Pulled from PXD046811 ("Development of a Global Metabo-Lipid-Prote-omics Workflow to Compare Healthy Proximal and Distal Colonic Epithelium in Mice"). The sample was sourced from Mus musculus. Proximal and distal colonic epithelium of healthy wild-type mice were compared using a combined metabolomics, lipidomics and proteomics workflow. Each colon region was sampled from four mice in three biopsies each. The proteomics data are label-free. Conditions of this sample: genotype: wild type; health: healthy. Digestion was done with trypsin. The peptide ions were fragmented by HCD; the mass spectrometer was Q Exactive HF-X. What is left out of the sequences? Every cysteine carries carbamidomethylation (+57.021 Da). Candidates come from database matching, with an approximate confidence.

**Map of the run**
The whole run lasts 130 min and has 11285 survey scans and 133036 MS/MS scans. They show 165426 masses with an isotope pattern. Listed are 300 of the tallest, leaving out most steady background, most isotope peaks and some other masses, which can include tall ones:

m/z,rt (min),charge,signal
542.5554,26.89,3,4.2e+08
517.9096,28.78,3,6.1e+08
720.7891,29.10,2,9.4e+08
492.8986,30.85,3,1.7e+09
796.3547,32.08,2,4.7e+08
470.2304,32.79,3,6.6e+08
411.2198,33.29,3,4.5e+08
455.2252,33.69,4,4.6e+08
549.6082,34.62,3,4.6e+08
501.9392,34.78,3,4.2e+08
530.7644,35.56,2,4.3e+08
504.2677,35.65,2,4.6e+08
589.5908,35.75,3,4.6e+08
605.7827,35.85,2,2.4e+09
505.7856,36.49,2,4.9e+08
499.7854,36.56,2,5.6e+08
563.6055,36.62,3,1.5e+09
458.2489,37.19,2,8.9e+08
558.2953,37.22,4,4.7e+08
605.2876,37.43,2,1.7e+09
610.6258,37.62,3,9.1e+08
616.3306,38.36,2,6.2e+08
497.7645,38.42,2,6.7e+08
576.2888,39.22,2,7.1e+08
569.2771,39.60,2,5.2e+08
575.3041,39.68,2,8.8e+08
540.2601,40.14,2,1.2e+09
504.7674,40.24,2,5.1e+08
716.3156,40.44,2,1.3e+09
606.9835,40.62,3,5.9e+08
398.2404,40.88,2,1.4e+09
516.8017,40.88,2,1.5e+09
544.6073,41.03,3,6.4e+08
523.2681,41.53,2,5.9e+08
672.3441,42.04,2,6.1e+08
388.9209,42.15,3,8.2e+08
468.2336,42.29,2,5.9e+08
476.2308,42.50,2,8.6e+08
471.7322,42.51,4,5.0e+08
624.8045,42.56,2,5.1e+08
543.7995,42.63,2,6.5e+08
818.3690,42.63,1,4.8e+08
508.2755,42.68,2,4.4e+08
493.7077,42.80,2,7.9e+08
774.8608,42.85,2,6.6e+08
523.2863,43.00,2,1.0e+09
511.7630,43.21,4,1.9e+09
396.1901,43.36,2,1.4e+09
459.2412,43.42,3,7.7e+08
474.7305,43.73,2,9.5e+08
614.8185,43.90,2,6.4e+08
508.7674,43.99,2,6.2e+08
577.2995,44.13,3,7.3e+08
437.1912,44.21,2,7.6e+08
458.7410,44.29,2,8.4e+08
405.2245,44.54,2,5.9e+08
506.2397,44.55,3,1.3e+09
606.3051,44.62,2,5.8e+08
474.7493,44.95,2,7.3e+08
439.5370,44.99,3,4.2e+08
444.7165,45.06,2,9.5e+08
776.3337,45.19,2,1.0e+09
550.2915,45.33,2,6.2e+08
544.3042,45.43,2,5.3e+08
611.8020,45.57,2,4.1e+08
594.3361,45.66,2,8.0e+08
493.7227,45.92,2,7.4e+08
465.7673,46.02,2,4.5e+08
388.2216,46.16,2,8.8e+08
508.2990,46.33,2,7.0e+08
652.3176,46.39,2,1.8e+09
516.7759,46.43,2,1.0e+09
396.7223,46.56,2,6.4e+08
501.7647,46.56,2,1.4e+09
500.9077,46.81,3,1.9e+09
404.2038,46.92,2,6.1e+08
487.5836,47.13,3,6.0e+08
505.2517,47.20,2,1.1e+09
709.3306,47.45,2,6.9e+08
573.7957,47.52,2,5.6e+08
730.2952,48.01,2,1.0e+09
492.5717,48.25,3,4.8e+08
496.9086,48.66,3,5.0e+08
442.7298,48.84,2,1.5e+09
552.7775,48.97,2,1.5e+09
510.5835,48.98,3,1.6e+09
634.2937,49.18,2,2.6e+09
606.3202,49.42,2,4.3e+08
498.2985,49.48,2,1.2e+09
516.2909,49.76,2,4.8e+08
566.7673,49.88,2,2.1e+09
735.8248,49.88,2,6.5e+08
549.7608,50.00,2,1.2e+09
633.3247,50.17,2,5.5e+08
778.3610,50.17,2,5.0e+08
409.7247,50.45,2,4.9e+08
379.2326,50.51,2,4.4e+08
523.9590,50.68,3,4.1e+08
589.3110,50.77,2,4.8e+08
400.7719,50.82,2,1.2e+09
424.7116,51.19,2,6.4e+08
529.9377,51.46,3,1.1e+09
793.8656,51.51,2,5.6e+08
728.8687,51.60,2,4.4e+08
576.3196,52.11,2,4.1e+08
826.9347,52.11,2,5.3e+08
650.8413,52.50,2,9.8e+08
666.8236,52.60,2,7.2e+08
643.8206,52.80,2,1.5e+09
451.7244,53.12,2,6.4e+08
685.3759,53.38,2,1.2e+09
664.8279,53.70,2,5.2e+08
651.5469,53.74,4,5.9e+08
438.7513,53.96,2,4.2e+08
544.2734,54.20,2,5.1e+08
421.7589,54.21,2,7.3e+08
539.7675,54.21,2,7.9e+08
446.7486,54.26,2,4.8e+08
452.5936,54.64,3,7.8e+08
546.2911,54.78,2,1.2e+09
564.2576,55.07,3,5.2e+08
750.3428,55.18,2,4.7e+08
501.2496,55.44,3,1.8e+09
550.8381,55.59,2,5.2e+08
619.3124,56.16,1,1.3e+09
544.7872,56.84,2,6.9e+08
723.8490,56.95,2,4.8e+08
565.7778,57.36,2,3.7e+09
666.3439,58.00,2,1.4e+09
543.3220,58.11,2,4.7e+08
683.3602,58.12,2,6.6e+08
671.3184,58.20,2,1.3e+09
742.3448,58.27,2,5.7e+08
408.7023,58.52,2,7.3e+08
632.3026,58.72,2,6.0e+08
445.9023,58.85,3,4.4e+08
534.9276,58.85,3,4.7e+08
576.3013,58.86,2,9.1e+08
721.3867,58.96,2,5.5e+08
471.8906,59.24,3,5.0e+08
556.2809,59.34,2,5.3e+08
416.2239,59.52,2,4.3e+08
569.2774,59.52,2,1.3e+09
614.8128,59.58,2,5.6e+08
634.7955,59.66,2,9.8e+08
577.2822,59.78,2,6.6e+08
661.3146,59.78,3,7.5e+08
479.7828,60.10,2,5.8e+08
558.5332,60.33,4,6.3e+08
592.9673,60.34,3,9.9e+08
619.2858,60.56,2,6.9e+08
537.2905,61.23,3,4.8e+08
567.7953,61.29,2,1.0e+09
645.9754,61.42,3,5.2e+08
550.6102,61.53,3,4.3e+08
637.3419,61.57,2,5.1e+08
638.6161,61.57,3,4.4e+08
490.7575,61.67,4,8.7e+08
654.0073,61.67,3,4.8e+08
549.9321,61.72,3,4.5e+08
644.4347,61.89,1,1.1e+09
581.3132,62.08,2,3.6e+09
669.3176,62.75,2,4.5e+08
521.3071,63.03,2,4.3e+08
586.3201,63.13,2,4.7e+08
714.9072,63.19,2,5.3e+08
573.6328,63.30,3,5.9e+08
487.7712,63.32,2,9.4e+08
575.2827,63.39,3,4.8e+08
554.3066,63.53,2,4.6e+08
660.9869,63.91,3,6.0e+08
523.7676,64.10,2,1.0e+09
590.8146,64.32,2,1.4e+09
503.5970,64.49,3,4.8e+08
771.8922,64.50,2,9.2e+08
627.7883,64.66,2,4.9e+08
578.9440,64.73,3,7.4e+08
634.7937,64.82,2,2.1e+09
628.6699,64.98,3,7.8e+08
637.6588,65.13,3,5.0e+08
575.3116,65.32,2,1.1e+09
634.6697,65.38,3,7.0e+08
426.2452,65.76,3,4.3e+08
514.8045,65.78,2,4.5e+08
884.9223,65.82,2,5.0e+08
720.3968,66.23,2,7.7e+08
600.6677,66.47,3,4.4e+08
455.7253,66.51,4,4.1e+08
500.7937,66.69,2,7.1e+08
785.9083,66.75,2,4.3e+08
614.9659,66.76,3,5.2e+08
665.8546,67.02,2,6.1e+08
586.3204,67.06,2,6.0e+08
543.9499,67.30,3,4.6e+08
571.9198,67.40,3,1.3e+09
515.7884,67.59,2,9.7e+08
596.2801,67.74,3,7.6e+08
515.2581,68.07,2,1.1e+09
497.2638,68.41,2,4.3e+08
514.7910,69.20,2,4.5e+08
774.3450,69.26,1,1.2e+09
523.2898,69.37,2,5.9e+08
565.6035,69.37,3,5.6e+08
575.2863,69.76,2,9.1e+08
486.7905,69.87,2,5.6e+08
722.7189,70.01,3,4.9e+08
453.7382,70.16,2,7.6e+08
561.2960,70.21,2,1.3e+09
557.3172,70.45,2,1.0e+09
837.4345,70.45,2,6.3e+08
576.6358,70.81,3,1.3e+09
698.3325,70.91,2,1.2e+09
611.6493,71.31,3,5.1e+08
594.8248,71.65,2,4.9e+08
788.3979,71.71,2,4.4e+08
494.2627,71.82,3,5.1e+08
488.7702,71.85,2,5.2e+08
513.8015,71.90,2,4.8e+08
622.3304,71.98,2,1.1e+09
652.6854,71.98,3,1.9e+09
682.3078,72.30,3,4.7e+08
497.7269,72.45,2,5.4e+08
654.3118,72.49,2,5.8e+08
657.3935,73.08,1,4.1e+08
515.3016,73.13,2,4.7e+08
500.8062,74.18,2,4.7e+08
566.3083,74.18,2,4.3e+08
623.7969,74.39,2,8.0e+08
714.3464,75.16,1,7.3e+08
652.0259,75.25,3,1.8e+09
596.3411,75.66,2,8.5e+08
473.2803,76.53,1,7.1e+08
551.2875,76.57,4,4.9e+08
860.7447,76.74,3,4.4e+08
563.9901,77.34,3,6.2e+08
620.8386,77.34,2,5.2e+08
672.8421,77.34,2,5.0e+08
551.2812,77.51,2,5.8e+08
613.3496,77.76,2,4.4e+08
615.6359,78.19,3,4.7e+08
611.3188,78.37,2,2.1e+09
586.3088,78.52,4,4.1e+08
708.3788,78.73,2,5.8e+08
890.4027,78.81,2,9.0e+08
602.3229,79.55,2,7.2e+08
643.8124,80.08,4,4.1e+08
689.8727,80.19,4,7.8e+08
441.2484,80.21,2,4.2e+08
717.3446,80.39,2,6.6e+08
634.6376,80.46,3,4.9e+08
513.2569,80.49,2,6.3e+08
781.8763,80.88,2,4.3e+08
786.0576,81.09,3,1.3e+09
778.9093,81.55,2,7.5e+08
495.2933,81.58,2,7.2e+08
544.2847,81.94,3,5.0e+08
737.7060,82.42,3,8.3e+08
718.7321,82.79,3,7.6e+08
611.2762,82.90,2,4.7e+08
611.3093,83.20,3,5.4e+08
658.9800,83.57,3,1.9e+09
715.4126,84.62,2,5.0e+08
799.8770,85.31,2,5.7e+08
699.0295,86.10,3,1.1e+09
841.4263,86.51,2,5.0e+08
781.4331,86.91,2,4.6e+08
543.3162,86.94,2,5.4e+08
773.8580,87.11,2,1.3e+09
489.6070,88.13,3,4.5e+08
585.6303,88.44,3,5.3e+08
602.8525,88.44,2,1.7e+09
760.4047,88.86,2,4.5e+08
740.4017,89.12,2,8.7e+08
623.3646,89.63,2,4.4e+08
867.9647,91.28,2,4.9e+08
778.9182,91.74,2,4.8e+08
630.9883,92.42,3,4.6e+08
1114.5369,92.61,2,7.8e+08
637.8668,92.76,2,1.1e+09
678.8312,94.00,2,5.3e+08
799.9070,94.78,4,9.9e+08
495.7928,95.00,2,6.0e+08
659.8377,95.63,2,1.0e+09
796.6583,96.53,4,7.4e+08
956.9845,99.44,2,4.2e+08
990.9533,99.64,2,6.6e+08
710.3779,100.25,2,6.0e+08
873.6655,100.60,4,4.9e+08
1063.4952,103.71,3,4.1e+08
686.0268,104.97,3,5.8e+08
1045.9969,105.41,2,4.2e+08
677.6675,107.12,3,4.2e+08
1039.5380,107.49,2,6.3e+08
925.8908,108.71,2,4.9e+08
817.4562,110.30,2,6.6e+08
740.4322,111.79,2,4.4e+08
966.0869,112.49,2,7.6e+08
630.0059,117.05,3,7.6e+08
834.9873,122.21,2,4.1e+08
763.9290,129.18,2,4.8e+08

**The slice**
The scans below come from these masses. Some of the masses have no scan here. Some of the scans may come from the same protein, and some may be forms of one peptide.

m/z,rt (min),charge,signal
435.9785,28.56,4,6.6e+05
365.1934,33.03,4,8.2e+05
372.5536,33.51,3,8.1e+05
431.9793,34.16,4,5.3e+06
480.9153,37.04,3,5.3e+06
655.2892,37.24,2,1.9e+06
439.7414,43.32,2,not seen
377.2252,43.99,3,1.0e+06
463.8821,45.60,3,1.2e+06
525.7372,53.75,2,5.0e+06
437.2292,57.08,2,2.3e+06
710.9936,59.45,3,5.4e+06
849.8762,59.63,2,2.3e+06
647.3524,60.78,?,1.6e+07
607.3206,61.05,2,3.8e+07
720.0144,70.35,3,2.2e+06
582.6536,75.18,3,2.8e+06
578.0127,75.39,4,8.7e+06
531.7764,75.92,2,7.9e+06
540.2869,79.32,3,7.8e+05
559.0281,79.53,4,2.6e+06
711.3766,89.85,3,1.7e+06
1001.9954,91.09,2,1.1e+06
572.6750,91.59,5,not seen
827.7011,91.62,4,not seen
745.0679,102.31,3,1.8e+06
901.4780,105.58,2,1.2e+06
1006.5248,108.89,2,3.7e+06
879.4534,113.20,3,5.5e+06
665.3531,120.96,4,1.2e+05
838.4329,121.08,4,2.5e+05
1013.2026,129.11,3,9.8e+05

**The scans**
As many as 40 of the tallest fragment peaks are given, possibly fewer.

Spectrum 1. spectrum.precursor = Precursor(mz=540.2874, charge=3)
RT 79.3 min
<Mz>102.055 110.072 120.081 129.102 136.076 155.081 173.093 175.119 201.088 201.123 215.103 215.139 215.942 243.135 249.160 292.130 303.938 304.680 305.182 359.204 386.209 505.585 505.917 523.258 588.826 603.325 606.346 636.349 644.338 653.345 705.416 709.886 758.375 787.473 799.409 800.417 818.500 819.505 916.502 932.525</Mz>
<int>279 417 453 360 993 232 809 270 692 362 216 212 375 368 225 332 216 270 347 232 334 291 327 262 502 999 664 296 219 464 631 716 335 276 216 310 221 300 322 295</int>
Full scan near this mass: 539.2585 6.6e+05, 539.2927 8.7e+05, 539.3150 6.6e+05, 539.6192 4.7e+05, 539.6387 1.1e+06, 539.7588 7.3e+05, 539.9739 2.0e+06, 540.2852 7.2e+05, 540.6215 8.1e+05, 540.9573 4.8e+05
Peak identities: 175.12 [y1 +R]; 932.53 [y8]; 588.83 [y10^2 +ML]; 653.35 [y11^2 +E]; 709.89 [y12^2 +L]; 201.09 [b2 +AE]; 644.34 [y11-18^2]; 173.09 [a2]; 102.06 [imm E]
Candidates, best first: {"AELEMLSDKNLSLR": "fairly confident"}
From: Utrophin (Utrn, E9Q6R7)

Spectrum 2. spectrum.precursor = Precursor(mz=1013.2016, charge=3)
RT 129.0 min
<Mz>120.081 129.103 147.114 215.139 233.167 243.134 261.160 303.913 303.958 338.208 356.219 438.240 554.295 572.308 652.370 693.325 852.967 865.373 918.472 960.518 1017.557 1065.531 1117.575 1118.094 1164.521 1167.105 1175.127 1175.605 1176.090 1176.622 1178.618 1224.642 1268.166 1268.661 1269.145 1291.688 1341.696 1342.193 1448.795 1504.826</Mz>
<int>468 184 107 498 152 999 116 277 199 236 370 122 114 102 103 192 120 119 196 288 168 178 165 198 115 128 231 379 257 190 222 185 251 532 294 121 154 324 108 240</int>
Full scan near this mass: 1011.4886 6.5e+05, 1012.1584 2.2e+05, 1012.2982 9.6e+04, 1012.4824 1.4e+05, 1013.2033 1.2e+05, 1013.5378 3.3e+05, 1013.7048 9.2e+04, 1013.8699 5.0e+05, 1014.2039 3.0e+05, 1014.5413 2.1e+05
Peak identities: 147.11 [y1 +K]; 438.24 [y3 +YQ]; 652.37 [y5 +TL]; 1065.53 [y8 +FHE]; 1178.62 [y9 +L]; 1291.69 [y10 +I]; 1504.83 [y13 +GGV]; 852.97 [y15^2 +SI]; 960.52 [y17^2 +SQ]; 1117.58 [y20^2 +NSI]; 1175.13 [y21^2 +D]; 1224.64 [y22^2 +V]; 1268.17 [y23^2 +S]; 1341.70 [y24^2 +F]; 243.13 [b2 +EL]; 356.22 [b3 +L]; 918.47 [b8]; 129.10 [y1-18]; 338.21 [b3-18]; 572.31 [b5-18]; 215.14 [a2]; 233.17 [internal-LF-28]; 261.16 [internal-LF]; 120.08 [imm F]; 1268.66 [y23^2 13C]; 1342.19 [y24^2 13C]
Candidates, best first: {"ELLFSVDNSISQSIGGVILFHETLYQK": "confident"}
From: Fructose-bisphosphate aldolase B (Aldob, Q91Y97)

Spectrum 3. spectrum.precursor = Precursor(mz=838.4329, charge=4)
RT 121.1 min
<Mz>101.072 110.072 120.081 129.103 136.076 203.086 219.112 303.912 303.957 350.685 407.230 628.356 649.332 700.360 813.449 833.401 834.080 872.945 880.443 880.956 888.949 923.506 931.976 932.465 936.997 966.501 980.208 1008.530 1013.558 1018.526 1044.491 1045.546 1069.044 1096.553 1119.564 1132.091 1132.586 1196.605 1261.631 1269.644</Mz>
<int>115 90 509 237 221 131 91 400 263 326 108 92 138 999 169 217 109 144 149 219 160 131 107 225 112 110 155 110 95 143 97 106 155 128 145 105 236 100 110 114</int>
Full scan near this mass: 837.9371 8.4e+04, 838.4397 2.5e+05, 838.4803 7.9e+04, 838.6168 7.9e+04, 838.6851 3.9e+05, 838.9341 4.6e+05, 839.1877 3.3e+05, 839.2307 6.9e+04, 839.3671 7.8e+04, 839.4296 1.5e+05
Peak identities: 700.36 [y6]; 350.69 [y6^2]; 813.45 [y7 +L]; 407.23 [y7^2]; 880.44 [y15^2]; 937.00 [y16^2 +L]; 1018.53 [y17^2 +Y]; 1069.04 [y18^2 +T]; 1119.56 [y19^2 +T]; 1045.55 [y27^3]; 1096.55 [b19^2]; 1132.09 [b20^2 +A]; 1269.64 [b22^2 +FQ]; 129.10 [y1-18]; 923.51 [y8-18]; 1196.61 [b11-18]; 649.33 [b12-18^2]; 219.11 [internal-AF]; 101.07 [imm Q]; 120.08 [imm F]; 136.08 [imm Y]; 1132.59 [b20^2 13C]
Candidates, best first: {"ESLGELDKQLTTYLTDRIDAFQLPQEAQK": "fairly confident"}
From: Utrophin (Utrn, E9Q6R7)

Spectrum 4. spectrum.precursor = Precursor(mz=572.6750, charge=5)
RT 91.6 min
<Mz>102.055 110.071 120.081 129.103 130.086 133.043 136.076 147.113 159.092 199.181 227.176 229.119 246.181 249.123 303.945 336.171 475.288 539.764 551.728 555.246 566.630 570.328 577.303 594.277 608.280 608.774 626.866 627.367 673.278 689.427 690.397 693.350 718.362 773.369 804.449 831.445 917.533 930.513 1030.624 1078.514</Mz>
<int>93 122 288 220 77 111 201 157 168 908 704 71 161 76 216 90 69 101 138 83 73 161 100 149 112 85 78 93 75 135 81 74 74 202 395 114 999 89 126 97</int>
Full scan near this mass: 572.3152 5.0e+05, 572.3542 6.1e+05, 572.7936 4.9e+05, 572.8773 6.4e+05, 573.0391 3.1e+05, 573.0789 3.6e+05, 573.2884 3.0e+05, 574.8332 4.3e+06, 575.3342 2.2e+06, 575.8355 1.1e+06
Peak identities: 147.11 [y1 +K]; 246.18 [y2 +V]; 693.35 [y12^2]; 773.37 [y13^2 +C]; 673.28 [b5]; 551.73 [b9^2]; 608.28 [b10^2 +I]; 129.10 [y1-18]; 130.09 [y1-17]; 102.06 [imm E]; 110.07 [imm H]; 120.08 [imm F]; 133.04 [imm C(cam)]
Candidates, best first: {"HFEQMKDDAIVCNIGHFDVEIDVK": "fairly confident"}
From: Adenosylhomocysteinase (Ahcy, P50247)

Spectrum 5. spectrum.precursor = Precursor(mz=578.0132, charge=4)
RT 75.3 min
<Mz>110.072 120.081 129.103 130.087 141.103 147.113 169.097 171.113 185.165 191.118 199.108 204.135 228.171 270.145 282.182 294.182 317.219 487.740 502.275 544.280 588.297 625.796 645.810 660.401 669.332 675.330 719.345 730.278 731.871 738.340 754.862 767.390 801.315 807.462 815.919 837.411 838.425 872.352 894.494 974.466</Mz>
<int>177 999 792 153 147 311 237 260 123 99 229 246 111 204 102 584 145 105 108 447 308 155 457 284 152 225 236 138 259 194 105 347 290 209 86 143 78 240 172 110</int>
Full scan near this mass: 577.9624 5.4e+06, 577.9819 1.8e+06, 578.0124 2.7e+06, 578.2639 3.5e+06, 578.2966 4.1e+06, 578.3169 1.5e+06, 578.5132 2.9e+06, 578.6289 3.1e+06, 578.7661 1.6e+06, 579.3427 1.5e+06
Peak identities: 147.11 [y1 +K]; 204.14 [y2 +G]; 317.22 [y3 +L]; 502.28 [y9^2]; 588.30 [y11^2 +GD]; 645.81 [y12^2 +D]; 719.35 [y13^2 +F]; 754.86 [y14^2 +A]; 730.28 [b7]; 801.32 [b8 +A]; 872.35 [b9 +A]; 129.10 [y1-18]; 130.09 [y1-17]; 171.11 [internal-LG]; 110.07 [imm H]; 120.08 [imm F]
Candidates, best first: {"SGEHDFGAAFDGDGDRNMILGK": "fairly confident"}
From: Phosphoglucomutase-1 (Pgm1, Q9D0F9)
Apparently also in the isolation window: TPALVFEHVNNTDFK (3+), giving 199.11 [b2]; 270.15 [b3]; 294.18 [y2]; 738.34 [y6]; 837.41 [y7]; 974.47 [y8]

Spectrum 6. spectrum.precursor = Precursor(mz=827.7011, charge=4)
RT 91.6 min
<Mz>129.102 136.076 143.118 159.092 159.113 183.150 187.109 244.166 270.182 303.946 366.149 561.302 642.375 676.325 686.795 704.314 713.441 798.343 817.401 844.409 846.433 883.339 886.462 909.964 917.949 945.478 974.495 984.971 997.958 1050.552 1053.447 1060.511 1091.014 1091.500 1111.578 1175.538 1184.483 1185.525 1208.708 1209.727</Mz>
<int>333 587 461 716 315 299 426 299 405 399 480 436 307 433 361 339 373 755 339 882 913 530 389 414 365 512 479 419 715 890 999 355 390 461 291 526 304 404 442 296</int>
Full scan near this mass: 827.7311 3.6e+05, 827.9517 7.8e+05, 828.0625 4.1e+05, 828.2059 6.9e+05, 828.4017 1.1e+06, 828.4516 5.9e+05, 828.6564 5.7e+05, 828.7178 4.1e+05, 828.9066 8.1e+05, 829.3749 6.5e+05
Peak identities: 561.30 [y5]; 676.33 [y6 +D]; 846.43 [y8 +GL]; 974.50 [y9 +Q]; 909.96 [y17^2]; 945.48 [y18^2 +A]; 1050.55 [y20^2 +PL]; 270.18 [b3 +GIV]; 1208.71 [b13]; 143.12 [a2]
Candidates, best first: {"GIVVGIKLDQGGAPLAGTNKETTIQGLDGLSER": "fairly confident"}
From: Fructose-bisphosphate aldolase B (Aldob, Q91Y97)

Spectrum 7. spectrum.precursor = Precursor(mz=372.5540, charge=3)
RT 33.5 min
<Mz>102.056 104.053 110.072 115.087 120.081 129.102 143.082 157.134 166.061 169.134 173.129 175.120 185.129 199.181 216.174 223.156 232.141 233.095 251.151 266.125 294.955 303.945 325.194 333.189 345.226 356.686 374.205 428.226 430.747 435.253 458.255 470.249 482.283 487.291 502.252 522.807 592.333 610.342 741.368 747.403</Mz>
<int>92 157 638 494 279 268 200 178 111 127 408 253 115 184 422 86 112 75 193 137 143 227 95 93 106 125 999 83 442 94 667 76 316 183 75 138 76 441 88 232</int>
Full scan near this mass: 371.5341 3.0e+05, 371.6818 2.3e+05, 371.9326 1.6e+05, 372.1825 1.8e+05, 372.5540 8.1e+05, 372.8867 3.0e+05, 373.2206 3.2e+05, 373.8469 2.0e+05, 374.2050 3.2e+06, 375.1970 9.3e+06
Peak identities: 175.12 [y1 +R]; 232.14 [y2 +G]; 345.23 [y3 +L]; 482.28 [y4 +H]; 610.34 [y5 +Q]; 747.40 [y6 +H]; 374.21 [y6^2]; 430.75 [y7^2 +I]; 487.29 [y8^2 +I]; 325.19 [y8^3]; 522.81 [y9^2 +A]; 143.08 [b2 +AA]; 115.09 [a2]; 157.13 [internal-AI-28]; 185.13 [internal-AI]; 223.16 [internal-IH-28]; 251.15 [internal-IH]; 266.13 [internal-HQ]; 110.07 [imm H]
Candidates, best first: {"AAIIHQHLGR": "confident"}
From: BRCA1-associated protein (Brap, Q99MP8)

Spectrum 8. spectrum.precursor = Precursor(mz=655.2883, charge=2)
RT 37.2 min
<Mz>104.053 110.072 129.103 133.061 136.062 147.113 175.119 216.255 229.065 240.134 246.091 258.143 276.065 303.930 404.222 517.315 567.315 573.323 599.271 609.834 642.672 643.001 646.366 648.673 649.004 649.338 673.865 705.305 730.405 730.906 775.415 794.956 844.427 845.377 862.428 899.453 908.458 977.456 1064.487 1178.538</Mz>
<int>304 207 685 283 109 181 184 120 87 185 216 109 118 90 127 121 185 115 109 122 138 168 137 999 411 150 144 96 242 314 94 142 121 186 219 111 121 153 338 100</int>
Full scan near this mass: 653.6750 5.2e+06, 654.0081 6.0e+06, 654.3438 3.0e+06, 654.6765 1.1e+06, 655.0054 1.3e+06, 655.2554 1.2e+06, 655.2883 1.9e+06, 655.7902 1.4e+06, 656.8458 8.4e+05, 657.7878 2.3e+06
Peak identities: 175.12 [y1 +R]; 404.22 [y3 +TQ]; 517.32 [y4 +L]; 862.43 [y7 +SEE]; 977.46 [y8 +D]; 1064.49 [y9 +S]; 1178.54 [y10 +N]; 246.09 [b2 +MN]; 229.07 [b2-17]; 104.05 [imm M]
Candidates, best first: {"MNSDSEELTQR": "confident"}
From: Utrophin (Utrn, E9Q6R7)

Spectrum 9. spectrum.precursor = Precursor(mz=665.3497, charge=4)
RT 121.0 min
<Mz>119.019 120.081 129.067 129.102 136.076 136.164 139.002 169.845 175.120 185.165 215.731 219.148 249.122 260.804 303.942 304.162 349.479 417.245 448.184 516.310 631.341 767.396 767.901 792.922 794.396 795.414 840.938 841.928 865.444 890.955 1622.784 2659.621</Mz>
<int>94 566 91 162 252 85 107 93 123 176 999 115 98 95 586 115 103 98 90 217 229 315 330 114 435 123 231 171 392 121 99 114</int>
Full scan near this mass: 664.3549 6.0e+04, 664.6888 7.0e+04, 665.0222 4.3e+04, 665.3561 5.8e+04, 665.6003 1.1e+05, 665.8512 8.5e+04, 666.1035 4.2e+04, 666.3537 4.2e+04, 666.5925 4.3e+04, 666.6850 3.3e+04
Peak identities: 175.12 [y1 +R]; 304.16 [y2 +E]; 417.25 [y3 +L]; 516.31 [y4 +V]; 631.34 [y5 +D]; 794.40 [y6 +Y]; 865.44 [y7 +A]; 767.40 [b13^2]; 840.94 [b14^2 +F]; 129.07 [internal-AG]; 249.12 [internal-TF]; 120.08 [imm F]; 136.08 [imm Y]; 767.90 [b13^2 13C]
Candidates, best first: {"RPWFAGDKITFVDFIAYDVLER": "fairly confident"}
From: Glutathione S-transferase Mu 7 (Gstm7, Q80W21)

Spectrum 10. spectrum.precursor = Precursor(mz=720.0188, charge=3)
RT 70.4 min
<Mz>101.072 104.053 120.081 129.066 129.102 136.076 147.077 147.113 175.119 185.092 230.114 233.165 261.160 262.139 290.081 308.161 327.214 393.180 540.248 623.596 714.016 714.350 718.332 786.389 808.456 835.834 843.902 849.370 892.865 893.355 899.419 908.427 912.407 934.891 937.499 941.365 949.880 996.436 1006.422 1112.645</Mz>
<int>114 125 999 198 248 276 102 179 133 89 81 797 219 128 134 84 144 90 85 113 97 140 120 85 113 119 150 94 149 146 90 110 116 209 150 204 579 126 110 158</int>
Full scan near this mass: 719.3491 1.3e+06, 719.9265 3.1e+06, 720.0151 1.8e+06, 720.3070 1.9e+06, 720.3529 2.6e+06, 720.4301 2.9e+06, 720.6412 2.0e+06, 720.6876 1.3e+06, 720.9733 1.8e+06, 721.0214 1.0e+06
Peak identities: 147.11 [y1 +K]; 808.46 [y7]; 937.50 [y8 +E]; 786.39 [y14^2]; 843.90 [y15^2 +N[+0.9840]]; 908.43 [y16^2 +E]; 230.11 [b2 +QT]; 129.10 [y1-18]; 899.42 [y16-18^2]; 912.41 [b9-18]; 101.07 [a1]; 714.02 [precursor-18^3]; 120.08 [imm F]; 136.08 [imm Y]; 714.35 [precursor-18^3 13C]
Candidates, best first: {"QTIEN[+0.9840]SQGAYQEAFDISKK": "fairly confident"}
From: 14-3-3 protein theta (Ywhaq, P68254)

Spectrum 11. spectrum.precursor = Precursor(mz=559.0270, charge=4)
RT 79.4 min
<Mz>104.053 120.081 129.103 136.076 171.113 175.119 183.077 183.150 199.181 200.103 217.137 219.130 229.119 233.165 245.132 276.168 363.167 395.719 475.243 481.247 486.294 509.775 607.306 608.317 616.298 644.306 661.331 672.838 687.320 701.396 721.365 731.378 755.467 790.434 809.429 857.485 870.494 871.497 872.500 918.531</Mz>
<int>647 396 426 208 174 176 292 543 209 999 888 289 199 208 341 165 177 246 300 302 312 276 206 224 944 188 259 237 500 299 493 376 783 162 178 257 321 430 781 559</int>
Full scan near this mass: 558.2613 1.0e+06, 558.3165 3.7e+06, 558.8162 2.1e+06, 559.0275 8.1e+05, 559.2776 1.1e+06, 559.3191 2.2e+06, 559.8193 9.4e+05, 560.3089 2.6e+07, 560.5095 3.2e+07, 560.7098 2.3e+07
Peak identities: 175.12 [y1 +R]; 475.24 [y3 +HY]; 687.32 [y5 +PD]; 616.30 [y10^2]; 672.84 [y11^2 +I]; 721.37 [y12^2 +P]; 481.25 [y12^3]; 200.10 [b2 +QA]; 661.33 [b6]; 183.08 [b2-17]; 644.31 [b6-17]; 363.17 [internal-AQY]; 104.05 [imm M]; 120.08 [imm F]; 136.08 [imm Y]
Candidates, best first: {"QAQYLGMPIN[+0.9840]GPFKPDHYR": "leaning"}
From: Adenosylhomocysteinase (Ahcy, P50247), if the peptide is right

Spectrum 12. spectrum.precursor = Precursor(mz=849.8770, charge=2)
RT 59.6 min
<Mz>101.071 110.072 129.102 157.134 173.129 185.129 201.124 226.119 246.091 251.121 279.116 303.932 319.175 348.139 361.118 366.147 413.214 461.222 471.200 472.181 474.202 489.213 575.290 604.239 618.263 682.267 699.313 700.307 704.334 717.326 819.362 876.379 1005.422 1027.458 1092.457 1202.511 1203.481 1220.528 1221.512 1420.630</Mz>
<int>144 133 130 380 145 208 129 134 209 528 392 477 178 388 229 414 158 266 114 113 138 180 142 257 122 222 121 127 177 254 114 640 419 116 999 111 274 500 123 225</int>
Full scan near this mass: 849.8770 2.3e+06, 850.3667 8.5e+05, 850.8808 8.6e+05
Peak identities: 319.18 [y3 +GSR]; 575.29 [y5 +QQ]; 704.33 [y6 +E]; 819.36 [y7 +D]; 876.38 [y8 +G]; 1005.42 [y9 +E]; 1092.46 [y10 +S]; 1220.53 [y11 +Q]; 1420.63 [y13 +SL]; 279.12 [b2 +MF]; 366.15 [b3 +S]; 1202.51 [y11-18]; 1203.48 [y11-17]; 348.14 [b3-18]; 461.22 [b4-18]; 251.12 [a2]; 173.13 [internal-SL-28]; 201.12 [internal-SL]; 101.07 [imm Q]
Candidates, best first: {"MFSLQSEGDEQQGSR": "confident"}
From: F-box only protein 4 (Fbxo4, Q8CHQ0)

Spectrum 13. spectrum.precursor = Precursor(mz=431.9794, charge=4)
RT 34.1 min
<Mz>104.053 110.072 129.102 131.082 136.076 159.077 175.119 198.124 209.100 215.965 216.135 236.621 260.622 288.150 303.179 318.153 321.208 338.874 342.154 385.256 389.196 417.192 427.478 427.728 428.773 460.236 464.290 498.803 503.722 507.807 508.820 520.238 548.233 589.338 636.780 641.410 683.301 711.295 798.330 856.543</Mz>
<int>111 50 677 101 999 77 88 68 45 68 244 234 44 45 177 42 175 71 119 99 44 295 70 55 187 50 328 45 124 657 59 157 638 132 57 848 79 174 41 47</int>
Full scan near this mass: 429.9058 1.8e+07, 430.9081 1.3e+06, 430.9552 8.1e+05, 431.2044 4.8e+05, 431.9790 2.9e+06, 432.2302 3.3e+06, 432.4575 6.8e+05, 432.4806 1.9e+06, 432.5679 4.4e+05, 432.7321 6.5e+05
Peak identities: 175.12 [y1 +R]; 303.18 [y3 +GA]; 641.41 [y6 +PLK]; 321.21 [y6^2]; 385.26 [y7^2 +K]; 856.54 [y8 +S]; 428.77 [y8^2]; 464.29 [y9^2 +A]; 507.81 [y10^2 +S]; 338.87 [y10^3]; 589.34 [y11^2 +Y]; 288.15 [b2 +MR]; 417.19 [b3 +E]; 209.10 [b3^2]; 548.23 [b4 +M]; 711.30 [b5 +Y]; 798.33 [b6 +S]; 498.80 [y10-18^2]; 389.20 [a3]; 520.24 [a4]; 683.30 [a5]; 427.48 [precursor-18^4]; 131.08 [internal-SA-28]; 159.08 [internal-SA]; 198.12 [internal-SK-18]; 216.14 [internal-SK]; 104.05 [imm M]; 136.08 [imm Y]; 427.73 [precursor-18^4 13C]
Candidates, best first: {"MREMYSASKPLKGAR": "confident"}
From: Adenosylhomocysteinase (Ahcy, P50247)

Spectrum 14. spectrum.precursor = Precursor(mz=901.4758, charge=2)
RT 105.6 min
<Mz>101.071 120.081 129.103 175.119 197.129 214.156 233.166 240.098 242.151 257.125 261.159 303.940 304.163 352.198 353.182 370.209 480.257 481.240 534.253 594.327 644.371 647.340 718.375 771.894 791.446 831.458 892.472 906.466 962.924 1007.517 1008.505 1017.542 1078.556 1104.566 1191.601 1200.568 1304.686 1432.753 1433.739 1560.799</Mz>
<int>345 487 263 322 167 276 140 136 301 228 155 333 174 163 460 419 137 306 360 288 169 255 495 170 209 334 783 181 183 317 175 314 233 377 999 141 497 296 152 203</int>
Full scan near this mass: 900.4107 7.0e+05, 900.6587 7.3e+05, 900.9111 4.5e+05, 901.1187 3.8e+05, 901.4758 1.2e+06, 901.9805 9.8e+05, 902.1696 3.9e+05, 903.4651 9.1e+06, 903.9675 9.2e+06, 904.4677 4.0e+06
Peak identities: 175.12 [y1 +R]; 304.16 [y2 +E]; 534.25 [y4 +TE]; 647.34 [y5 +L]; 718.38 [y6 +A]; 831.46 [y7 +L]; 1017.54 [y8 +W]; 1104.57 [y9 +S]; 1191.60 [y10 +S]; 1304.69 [y11 +L]; 1432.75 [y12 +Q]; 1560.80 [y13 +Q]; 242.15 [b2 +QL]; 370.21 [b3 +Q]; 771.89 [y13-18^2]; 352.20 [b3-18]; 353.18 [b3-17]; 480.26 [b4-18]; 481.24 [b4-17]; 594.33 [b5-17]; 101.07 [a1]; 214.16 [a2]; 892.47 [precursor-18^2]; 257.13 [internal-QQ]
Candidates, best first: {"QLQQLSSWLALTEER": "confident"}
From: Utrophin (Utrn, E9Q6R7)

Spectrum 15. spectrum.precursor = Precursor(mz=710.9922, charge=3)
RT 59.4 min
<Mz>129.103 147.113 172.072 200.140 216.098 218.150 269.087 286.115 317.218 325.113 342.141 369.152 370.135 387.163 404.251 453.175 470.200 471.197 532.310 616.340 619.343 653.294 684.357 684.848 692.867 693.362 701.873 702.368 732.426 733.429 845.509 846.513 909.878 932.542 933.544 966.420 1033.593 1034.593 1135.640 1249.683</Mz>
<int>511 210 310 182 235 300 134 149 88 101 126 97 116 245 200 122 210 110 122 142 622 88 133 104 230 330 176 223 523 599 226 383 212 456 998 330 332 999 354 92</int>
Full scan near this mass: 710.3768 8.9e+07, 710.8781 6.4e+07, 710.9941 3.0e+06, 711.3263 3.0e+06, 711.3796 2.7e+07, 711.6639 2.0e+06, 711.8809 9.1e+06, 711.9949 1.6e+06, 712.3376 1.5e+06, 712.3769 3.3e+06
Peak identities: 147.11 [y1 +K]; 909.88 [y15^2]; 966.42 [y16^2 +L]; 200.14 [b2 +AK]; 129.10 [y1-18]
Candidates, best first: {"AKLAEQAERYDDMATCMK": "tentative"}
From: 14-3-3 protein theta (Ywhaq, P68254), if the peptide is right
Apparently also in the isolation window: GNNTTSLLSQSVAK (2+), giving 172.07 [b2]; 218.15 [y2]; 286.12 [b3]; 317.22 [y3]; 387.16 [b4]; 404.25 [y4]; 532.31 [y5]; 619.34 [y6]; 732.43 [y7]; 845.51 [y8]; 932.54 [y9]; 1033.59 [y10]

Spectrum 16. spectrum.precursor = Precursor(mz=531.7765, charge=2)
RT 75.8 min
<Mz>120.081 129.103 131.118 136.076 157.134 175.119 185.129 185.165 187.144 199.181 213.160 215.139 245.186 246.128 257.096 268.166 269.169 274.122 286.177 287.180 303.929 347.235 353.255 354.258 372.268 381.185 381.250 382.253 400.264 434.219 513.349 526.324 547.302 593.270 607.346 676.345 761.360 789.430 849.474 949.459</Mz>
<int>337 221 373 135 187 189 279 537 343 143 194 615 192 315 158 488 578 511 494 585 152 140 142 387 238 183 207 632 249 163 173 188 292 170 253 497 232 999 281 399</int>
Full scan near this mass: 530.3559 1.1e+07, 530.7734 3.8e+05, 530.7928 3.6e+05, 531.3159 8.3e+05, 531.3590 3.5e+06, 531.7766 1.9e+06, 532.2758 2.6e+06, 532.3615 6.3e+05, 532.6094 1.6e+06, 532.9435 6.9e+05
Peak identities: 175.12 [y1 +R]; 434.22 [y3 +MQ]; 547.30 [y4 +I]; 676.35 [y5 +E]; 789.43 [y6 +L]; 949.46 [y7 +C]; 274.12 [b2 +IC]; 246.13 [a2]
Candidates, best first: {"ICLEIMQR": "confident"}
From: Vigilin (Hdlbp, Q8VDJ3)

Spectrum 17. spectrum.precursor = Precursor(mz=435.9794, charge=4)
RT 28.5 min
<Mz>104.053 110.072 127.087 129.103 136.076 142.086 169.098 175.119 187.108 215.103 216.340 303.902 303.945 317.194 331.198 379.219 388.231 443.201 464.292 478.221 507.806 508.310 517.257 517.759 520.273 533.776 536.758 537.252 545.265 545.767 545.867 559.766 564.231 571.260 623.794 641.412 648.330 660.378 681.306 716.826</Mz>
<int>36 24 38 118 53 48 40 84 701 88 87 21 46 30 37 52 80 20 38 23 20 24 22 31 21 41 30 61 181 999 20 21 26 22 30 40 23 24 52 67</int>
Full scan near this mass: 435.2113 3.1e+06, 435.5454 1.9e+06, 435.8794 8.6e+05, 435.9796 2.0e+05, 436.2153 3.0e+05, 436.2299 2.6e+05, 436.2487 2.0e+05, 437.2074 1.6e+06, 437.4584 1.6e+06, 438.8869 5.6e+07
Against scan 13, the neutral mass is about 16.00 Da heavier. The peaks in common include scan 13's y1, y6, y9^2 and y10^2. Moved by the same mass: scan 13's b4 to 564.23.
Peak identities: 175.12 [y1 +R]; 641.41 [y6]; 464.29 [y9^2 +ASK]; 507.81 [y10^2 +S]; 564.23 [b4]; 104.05 [imm M]; 136.08 [imm Y]; 508.31 [y10^2 13C]
Candidates, best first: {"M[+15.9949]REMYSASKPLKGAR": "tentative", "MREM[+15.9949]YSASKPLKGAR": "tentative"}
The site of the modification is ambiguous.
From: Adenosylhomocysteinase (Ahcy, P50247)

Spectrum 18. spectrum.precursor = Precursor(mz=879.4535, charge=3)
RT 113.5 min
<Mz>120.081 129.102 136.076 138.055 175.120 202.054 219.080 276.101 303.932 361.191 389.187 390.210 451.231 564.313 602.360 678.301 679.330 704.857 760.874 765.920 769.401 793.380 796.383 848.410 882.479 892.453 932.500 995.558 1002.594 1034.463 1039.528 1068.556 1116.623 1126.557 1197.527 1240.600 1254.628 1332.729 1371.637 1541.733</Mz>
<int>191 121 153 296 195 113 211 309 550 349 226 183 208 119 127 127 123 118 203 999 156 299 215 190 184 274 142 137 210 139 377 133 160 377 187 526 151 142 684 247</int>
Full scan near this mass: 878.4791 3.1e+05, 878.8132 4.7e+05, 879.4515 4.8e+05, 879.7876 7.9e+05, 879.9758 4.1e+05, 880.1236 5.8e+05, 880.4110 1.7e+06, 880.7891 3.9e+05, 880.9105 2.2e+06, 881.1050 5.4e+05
Peak identities: 678.30 [y7]; 1034.46 [y10 +DLQ]; 1197.53 [y11 +Y]; 769.40 [b7]; 882.48 [b8 +I]; 995.56 [b9 +I]; 129.10 [y1-18]; 120.08 [imm F]; 136.08 [imm Y]
Candidates, best first: {"SHAVFNIIITQTLYDLQSGNSGEK with an M+1 precursor": "leaning"}

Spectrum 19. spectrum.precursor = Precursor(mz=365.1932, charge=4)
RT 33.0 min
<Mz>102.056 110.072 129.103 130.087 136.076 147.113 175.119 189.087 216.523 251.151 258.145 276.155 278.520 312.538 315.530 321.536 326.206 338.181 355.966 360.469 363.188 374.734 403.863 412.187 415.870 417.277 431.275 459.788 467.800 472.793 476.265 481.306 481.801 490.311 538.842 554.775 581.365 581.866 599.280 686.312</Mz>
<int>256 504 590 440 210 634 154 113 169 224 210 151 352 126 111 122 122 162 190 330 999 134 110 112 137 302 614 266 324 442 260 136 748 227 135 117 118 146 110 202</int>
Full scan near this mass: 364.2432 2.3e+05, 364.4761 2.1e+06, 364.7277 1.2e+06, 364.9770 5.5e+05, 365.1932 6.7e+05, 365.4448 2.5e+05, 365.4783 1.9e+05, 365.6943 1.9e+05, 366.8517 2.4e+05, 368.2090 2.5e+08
Peak identities: 175.12 [y1 +R]; 338.18 [y2 +Y]; 599.28 [y5 +SSS]; 686.31 [y6 +S]; 412.19 [y7^2 +H]; 554.78 [y10^2 +TAL]; 415.87 [y11^3 +H]; 110.07 [imm H]; 136.08 [imm Y]
Candidates, best first: {"VLHTALHSSSSYR": "confident"}
From: Ubiquitin-like protein 7 (Ubl7, Q91W67)

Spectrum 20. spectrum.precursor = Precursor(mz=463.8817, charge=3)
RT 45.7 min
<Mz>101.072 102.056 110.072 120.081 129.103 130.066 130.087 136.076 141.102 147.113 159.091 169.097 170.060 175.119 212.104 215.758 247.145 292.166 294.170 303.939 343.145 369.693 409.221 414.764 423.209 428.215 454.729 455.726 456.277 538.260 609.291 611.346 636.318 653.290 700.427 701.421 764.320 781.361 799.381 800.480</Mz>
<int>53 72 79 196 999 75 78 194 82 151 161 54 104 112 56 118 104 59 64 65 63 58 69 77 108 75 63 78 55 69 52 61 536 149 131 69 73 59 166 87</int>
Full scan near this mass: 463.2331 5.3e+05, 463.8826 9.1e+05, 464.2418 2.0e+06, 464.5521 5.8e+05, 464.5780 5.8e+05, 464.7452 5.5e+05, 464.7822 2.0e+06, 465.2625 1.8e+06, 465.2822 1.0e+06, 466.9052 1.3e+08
Peak identities: 175.12 [y1 +R]; 409.22 [y3 +FS]; 538.26 [y4 +E]; 653.29 [y5 +D]; 781.36 [y6 +Q]; 294.17 [b2 +RH]; 423.21 [b3 +E]; 609.29 [b4 +W]; 764.32 [y6-17]; 101.07 [imm Q]; 102.06 [imm E]; 110.07 [imm H]; 120.08 [imm F]; 159.09 [imm W]
Candidates, best first: {"RHEWQDEFSR": "confident"}
From: F-box only protein 4 (Fbxo4, Q8CHQ0)

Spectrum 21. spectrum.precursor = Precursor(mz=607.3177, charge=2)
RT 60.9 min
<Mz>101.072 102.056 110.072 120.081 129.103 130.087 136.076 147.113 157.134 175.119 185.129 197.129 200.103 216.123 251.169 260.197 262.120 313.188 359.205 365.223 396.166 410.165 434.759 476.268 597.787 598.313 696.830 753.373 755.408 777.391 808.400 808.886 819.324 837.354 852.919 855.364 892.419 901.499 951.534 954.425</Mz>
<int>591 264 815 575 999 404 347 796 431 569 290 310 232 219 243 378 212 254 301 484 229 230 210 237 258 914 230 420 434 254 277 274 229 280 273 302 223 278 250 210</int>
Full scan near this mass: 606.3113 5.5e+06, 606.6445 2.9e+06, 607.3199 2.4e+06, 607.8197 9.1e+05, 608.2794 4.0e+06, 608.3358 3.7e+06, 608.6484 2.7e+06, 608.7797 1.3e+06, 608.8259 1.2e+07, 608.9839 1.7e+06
Peak identities: 147.11 [y1 +K]; 260.20 [y2 +L]; 434.76 [y7^2]; 855.36 [b7]; 129.10 [y1-18]; 130.09 [y1-17]; 837.35 [b7-18]; 102.06 [a1]; 598.31 [precursor-18^2]; 101.07 [imm Q]; 110.07 [imm H]
Candidates, best first: {"ETDHMLQVLK": "fairly confident"}
From: Utrophin (Utrn, E9Q6R7)

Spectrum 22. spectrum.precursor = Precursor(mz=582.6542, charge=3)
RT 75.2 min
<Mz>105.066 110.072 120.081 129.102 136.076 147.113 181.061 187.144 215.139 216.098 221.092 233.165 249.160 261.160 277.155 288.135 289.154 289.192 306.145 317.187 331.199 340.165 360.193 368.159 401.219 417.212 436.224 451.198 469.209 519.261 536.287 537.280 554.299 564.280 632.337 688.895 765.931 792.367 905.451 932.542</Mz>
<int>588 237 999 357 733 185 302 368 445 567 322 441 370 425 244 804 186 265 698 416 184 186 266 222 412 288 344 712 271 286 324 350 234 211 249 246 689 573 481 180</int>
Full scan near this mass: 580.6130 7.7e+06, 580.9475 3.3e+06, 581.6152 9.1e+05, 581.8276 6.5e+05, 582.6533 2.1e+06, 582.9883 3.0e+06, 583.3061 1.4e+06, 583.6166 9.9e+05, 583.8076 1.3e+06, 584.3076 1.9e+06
Peak identities: 147.11 [y1 +K]; 932.54 [y8]; 688.90 [y12^2]; 765.93 [y14^2 +PG]; 216.10 [b2 +SQ]; 129.10 [y1-18]; 136.08 [imm Y]
Candidates, best first: {"SQPGPAYLDTLNTLKK": "fairly confident"}
From: Utrophin (Utrn, E9Q6R7)

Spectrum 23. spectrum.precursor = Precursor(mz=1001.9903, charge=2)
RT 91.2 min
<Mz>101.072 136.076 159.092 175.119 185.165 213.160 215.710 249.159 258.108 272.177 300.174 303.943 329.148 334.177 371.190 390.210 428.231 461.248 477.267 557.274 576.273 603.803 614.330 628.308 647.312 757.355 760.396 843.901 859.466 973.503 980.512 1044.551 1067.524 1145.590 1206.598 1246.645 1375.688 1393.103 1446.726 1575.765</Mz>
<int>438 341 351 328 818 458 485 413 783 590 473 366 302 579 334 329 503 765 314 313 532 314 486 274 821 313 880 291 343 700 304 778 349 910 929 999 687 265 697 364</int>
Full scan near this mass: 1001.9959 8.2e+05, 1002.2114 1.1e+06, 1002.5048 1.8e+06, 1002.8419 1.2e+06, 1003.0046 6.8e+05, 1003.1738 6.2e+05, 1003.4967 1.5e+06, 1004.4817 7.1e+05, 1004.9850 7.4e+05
Peak identities: 175.12 [y1 +R]; 390.21 [y3 +SQ]; 461.25 [y4 +A]; 576.27 [y5 +D]; 647.31 [y6 +A]; 760.40 [y7 +L]; 859.47 [y8 +V]; 973.50 [y9 +N]; 1044.55 [y10 +A]; 1145.59 [y11 +T]; 1246.65 [y12 +T]; 1375.69 [y13 +E]; 1446.73 [y14 +A]; 1575.77 [y15 +E]; 300.17 [b2 +WL]; 428.23 [b3 +Q]; 557.27 [b4 +E]; 628.31 [b5 +A]; 757.36 [b6 +E]; 843.90 [y16-17^2]; 272.18 [a2]; 185.17 [internal-VL-28]; 213.16 [internal-VL]; 258.11 [internal-QE]; 329.15 [internal-QEA]; 101.07 [imm Q]; 159.09 [imm W]
Candidates, best first: {"WLQEAETTANVLADASQR": "fairly confident"}
From: Utrophin (Utrn, E9Q6R7)

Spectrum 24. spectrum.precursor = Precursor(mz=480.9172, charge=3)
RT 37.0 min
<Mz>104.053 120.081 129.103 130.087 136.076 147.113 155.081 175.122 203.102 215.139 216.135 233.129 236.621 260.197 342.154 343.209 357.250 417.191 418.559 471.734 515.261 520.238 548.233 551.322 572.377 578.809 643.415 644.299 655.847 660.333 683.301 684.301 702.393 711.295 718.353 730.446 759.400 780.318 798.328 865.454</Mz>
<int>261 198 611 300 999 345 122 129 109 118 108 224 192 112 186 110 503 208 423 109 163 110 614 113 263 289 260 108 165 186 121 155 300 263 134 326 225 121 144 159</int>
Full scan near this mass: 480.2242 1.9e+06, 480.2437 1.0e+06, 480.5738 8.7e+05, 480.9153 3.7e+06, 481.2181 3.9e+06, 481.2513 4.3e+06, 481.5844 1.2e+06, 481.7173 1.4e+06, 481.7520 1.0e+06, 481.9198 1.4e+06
Against scan 13, this peptide measures about 284.16 Da lighter. The peaks in common include scan 13's b3, b4, b5 and b6. Moved by the same mass: scan 13's y6 to 357.25 (y3 here), y8 to 572.38 (y5 here).
Peak identities: 147.11 [y1 +K]; 260.20 [y2 +L]; 357.25 [y3 +P]; 572.38 [y5 +SK]; 643.42 [y6 +A]; 730.45 [y7 +S]; 417.19 [b3 +MRE]; 548.23 [b4 +M]; 711.30 [b5 +Y]; 798.33 [b6 +S]; 129.10 [y1-18]; 130.09 [y1-17]; 780.32 [b6-18]; 520.24 [a4]; 683.30 [a5]; 216.14 [internal-SK]; 104.05 [imm M]; 136.08 [imm Y]
Candidates, best first: {"MREMYSASKPLK": "confident"}
From: Adenosylhomocysteinase (Ahcy, P50247)

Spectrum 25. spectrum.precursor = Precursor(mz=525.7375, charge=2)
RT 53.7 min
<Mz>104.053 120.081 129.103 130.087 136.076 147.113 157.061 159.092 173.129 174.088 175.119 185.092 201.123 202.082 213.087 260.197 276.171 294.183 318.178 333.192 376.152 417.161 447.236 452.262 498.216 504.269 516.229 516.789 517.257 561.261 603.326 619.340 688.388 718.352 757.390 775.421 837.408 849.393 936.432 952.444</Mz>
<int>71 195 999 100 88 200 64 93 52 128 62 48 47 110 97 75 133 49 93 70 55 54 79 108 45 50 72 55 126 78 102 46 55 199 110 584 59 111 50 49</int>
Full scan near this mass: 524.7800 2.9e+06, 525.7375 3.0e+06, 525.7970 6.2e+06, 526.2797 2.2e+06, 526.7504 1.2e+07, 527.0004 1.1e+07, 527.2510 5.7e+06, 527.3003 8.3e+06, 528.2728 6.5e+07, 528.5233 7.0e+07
Peak identities: 147.11 [y1 +K]; 333.19 [y2 +W]; 447.24 [y3 +N]; 603.33 [y5 +GV]; 718.35 [y6 +D]; 849.39 [y7 +M]; 936.43 [y8 +S]; 202.08 [b2 +NS]; 129.10 [y1-18]; 130.09 [y1-17]; 174.09 [a2]; 104.05 [imm M]; 159.09 [imm W]
Candidates, best first: {"NSMDGVNWK": "confident"}
From: Isoform Short of H-2 class II histocompatibility antigen gamma chain (Cd74, P04441-2) (or a close relative)

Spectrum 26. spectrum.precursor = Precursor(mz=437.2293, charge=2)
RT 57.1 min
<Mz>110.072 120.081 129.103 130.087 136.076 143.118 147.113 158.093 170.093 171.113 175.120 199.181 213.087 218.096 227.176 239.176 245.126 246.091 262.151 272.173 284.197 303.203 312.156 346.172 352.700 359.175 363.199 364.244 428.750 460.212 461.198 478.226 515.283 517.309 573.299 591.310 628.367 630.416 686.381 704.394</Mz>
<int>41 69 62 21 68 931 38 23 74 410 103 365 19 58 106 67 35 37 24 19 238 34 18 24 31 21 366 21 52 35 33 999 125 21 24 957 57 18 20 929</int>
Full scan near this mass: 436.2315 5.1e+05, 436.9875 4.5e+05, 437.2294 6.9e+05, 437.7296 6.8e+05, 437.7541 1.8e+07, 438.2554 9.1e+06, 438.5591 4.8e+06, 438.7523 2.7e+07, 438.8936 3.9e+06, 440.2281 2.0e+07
Peak identities: 147.11 [y1 +K]; 303.20 [y3 +VG]; 515.28 [y5 +PD]; 628.37 [y6 +L]; 246.09 [b2 +NM]; 359.18 [b3 +L]; 129.10 [y1-18]; 130.09 [y1-17]; 218.10 [a2]
Candidates, best first: {"NMLPDVGK": "fairly confident"}
From: Utrophin (Utrn, E9Q6R7)
Apparently also in the isolation window: GILIDTSR (2+), giving 171.11 [b2]; 175.12 [y1]; 262.15 [y2]; 284.20 [b3]; 363.20 [y3]; 478.23 [y4]; 591.31 [y5]; 704.39 [y6]

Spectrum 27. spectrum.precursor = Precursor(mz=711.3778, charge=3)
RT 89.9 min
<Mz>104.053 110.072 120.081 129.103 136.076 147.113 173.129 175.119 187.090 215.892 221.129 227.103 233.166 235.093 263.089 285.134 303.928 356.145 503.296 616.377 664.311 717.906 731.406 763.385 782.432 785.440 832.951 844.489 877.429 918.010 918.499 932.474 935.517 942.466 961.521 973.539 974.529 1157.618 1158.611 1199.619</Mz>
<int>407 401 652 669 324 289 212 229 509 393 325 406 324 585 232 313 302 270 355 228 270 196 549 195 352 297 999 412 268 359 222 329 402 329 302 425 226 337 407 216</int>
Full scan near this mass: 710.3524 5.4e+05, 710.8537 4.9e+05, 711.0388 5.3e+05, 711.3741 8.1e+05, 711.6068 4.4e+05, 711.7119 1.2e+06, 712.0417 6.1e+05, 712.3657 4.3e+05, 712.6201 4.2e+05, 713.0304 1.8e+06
Peak identities: 147.11 [y1 +K]; 664.31 [y6]; 763.39 [y7 +V]; 877.43 [y8 +N]; 1158.61 [y11 +PAI]; 935.52 [y18^2]; 263.09 [b2 +MM]; 974.53 [b9]; 129.10 [y1-18]; 235.09 [a2]; 104.05 [imm M]
Candidates, best first: {"MMSNGILKVPAINVN[+0.9840]DSVTK": "leaning"}
From: Adenosylhomocysteinase (Ahcy, P50247), if the peptide is right
Apparently also in the isolation window: KLDVSIEM[+15.9949]PEELDISQLR (3+), giving 175.12 [y1]; 503.30 [y4]; 616.38 [y5]; 731.41 [y6]; 785.44 [b7]; 844.49 [y7]; 932.47 [b8]; 973.54 [y8]

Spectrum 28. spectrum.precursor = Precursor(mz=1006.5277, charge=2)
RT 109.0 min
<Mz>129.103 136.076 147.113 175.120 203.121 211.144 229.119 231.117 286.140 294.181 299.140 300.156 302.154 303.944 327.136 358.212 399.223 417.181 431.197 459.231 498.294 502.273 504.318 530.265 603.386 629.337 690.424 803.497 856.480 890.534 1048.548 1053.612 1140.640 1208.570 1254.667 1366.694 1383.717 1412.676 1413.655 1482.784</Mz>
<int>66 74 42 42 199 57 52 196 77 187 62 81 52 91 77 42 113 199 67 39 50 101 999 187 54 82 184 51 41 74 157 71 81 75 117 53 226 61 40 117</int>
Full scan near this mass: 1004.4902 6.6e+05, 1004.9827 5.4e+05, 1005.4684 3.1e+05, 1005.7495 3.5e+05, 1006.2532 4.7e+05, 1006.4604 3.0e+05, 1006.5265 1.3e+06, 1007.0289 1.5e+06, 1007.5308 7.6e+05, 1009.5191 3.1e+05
Peak identities: 147.11 [y1 +K]; 294.18 [y2 +F]; 504.32 [y4 +PI]; 603.39 [y5 +V]; 690.42 [y6 +S]; 803.50 [y7 +I]; 890.53 [y8 +S]; 1053.61 [y9 +Y]; 1140.64 [y10 +S]; 1254.67 [y11 +N]; 1383.72 [y12 +E]; 1482.78 [y13 +V]; 231.12 [b2 +MV]; 302.15 [b3 +A]; 417.18 [b4 +D]; 530.27 [b5 +L]; 629.34 [b6 +V]; 129.10 [y1-18]; 1366.69 [y12-17]; 203.12 [a2]; 502.27 [a5]; 211.14 [internal-PI]; 229.12 [internal-DL]; 286.14 [internal-VAD]; 300.16 [internal-ADL]; 358.21 [internal-PIF]; 399.22 [internal-VADL]; 136.08 [imm Y]
Candidates, best first: {"MVADLVENSYSISVPIFK": "confident"}
From: Vigilin (Hdlbp, Q8VDJ3)

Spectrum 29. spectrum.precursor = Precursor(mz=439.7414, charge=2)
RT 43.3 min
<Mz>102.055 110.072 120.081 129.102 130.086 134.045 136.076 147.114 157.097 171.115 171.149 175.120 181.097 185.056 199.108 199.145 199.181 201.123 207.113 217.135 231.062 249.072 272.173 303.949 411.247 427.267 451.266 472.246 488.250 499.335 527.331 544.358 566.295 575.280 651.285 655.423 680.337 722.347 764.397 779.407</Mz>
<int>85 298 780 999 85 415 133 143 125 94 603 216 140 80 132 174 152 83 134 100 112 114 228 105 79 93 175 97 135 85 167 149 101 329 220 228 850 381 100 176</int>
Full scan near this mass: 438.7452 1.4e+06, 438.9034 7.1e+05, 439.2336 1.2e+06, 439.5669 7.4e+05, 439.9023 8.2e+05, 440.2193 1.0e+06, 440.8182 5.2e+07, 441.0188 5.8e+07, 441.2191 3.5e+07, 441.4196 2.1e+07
Peak identities: 175.12 [y1 +R]; 451.27 [y3 +LY]; 566.30 [y4 +D]; 680.34 [y5 +N]; 779.41 [y6 +V]; 199.15 [b2 +VV]; 171.15 [a2]; 136.08 [imm Y]
Candidates, best first: {"VVNDLYR": "confident"}
From: LRAT domain containing 1 (Lratd2, D3YXJ5)

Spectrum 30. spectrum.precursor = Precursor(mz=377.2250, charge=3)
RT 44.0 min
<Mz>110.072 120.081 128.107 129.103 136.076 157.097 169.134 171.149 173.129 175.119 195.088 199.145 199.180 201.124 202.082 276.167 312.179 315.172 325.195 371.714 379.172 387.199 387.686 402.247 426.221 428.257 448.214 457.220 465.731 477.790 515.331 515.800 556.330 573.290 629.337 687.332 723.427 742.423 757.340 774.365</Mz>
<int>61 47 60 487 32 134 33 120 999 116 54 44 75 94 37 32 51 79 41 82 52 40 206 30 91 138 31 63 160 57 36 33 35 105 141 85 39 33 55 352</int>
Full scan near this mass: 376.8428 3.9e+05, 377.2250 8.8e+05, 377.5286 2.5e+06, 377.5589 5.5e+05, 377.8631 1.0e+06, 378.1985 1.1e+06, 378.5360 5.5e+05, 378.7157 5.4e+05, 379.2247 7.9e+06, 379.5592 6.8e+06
Peak identities: 175.12 [y1 +R]; 402.25 [y3 +NL]; 515.33 [y4 +L]; 723.43 [y6 +AH]; 325.20 [y8^3 +HI]; 515.80 [y9^2 +G]; 157.10 [b2 +VG]; 129.10 [a2]; 110.07 [imm H]
Candidates, best first: {"VGHIAHLNLR": "confident"}
From: tRNA (guanine(37)-N(1))-methyltransferase (Trmt5, Q9D0C4)

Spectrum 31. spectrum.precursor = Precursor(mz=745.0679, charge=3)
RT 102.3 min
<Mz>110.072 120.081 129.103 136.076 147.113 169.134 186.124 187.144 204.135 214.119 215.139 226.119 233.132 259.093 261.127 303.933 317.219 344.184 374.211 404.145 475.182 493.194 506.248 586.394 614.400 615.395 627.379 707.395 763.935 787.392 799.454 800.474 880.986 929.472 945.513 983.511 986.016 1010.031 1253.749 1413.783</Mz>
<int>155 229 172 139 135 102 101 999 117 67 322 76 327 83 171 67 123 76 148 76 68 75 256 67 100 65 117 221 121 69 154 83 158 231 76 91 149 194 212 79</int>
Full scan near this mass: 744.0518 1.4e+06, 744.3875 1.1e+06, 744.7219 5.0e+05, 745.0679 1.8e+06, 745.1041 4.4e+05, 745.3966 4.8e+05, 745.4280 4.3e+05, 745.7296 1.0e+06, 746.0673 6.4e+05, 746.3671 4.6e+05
Peak identities: 147.11 [y1 +K]; 204.14 [y2 +G]; 317.22 [y3 +L]; 586.39 [y6 +LGV]; 1253.75 [y12]; 627.38 [y12^2]; 1413.78 [y13 +C]; 707.40 [y13^2]; 763.94 [y14^2 +I]; 799.45 [y15^2 +A]; 880.99 [y16^2 +Y]; 945.51 [y17^2 +E]; 1010.03 [y18^2 +E]; 215.14 [b2 +TI]; 344.18 [b3 +E]; 129.10 [y1-18]; 186.12 [y2-18]; 187.14 [a2]; 259.09 [internal-EE]; 493.19 [internal-EEYA]; 136.08 [imm Y]
Candidates, best first: {"TIEEYAICPDLKVDLGVLGK": "confident"}
From: Phosphoglucomutase-1 (Pgm1, Q9D0F9)

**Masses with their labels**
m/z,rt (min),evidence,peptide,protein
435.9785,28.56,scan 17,M[+15.9949]REMYSASKPLKGAR (site uncertain),Ahcy
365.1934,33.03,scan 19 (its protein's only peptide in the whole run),VLHTALHSSSSYR,Ubl7 (rests on one peptide)
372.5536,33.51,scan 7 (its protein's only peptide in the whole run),AAIIHQHLGR,Brap (rests on one peptide)
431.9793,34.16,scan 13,MREMYSASKPLKGAR,Ahcy
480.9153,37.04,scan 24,MREMYSASKPLK,Ahcy
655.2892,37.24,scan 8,MNSDSEELTQR,Utrn
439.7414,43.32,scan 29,VVNDLYR,Lratd2
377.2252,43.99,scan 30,VGHIAHLNLR,Trmt5
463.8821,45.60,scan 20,RHEWQDEFSR,Fbxo4
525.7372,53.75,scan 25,NSMDGVNWK,Cd74 (or a close relative)
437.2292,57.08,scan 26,NMLPDVGK,Utrn
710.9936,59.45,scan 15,AKLAEQAERYDDMATCMK (uncertain),"Ywhaq, if the peptide is right"
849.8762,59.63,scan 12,MFSLQSEGDEQQGSR,Fbxo4
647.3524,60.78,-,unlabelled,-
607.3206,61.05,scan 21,ETDHMLQVLK,Utrn
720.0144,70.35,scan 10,QTIEN[+0.9840]SQGAYQEAFDISKK,Ywhaq
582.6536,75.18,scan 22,SQPGPAYLDTLNTLKK,Utrn
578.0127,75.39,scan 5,SGEHDFGAAFDGDGDRNMILGK,Pgm1
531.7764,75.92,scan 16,ICLEIMQR,Hdlbp
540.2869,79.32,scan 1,AELEMLSDKNLSLR,Utrn
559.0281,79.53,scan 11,QAQYLGMPIN[+0.9840]GPFKPDHYR (uncertain),"Ahcy, if the peptide is right"
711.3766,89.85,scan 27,MMSNGILKVPAINVN[+0.9840]DSVTK (uncertain),"Ahcy, if the peptide is right"
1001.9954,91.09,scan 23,WLQEAETTANVLADASQR,Utrn
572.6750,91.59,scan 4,HFEQMKDDAIVCNIGHFDVEIDVK,Ahcy
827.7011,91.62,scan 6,GIVVGIKLDQGGAPLAGTNKETTIQGLDGLSER,Aldob
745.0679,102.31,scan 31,TIEEYAICPDLKVDLGVLGK,Pgm1
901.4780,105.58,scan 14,QLQQLSSWLALTEER,Utrn
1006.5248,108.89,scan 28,MVADLVENSYSISVPIFK,Hdlbp
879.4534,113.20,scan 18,SHAVFNIIITQTLYDLQSGNSGEK with an M+1 precursor (uncertain),-
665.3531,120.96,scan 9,RPWFAGDKITFVDFIAYDVLER,Gstm7
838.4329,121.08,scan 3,ESLGELDKQLTTYLTDRIDAFQLPQEAQK,Utrn
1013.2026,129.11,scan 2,ELLFSVDNSISQSIGGVILFHETLYQK,Aldob

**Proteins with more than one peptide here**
- Scans 1, 3, 8, 14, 21, 22, 23 and 26: 8 peptides of Utrophin (Utrn, E9Q6R7). These scans cover residues 426-440, 610-620, 906-921, 977-984, 1341-1379, 2142-2155 and 2456-2473 of its 3430 residues.
- Scans 2 and 6: 2 peptides of Fructose-bisphosphate aldolase B (Aldob, Q91Y97). These scans cover residues 61-87 and 102-134 of its 364 residues.
- Scans 4, 13, 17 and 24: 3 peptides of Adenosylhomocysteinase (Ahcy, P50247). These scans cover residues 35-49 and 286-309 of its 432 residues. Scans 11 and 27 may belong here too.
- Scans 5 and 31: 2 peptides of Phosphoglucomutase-1 (Pgm1, Q9D0F9). These scans cover residues 153-172 and 278-299 of its 562 residues.
- Scans 12 and 20: 2 peptides of F-box only protein 4 (Fbxo4, Q8CHQ0). These scans cover residues 256-270 and 298-307 of its 385 residues.
- Scans 16 and 28: 2 peptides of Vigilin (Hdlbp, Q8VDJ3). These scans cover residues 103-110 and 573-590 of its 1268 residues.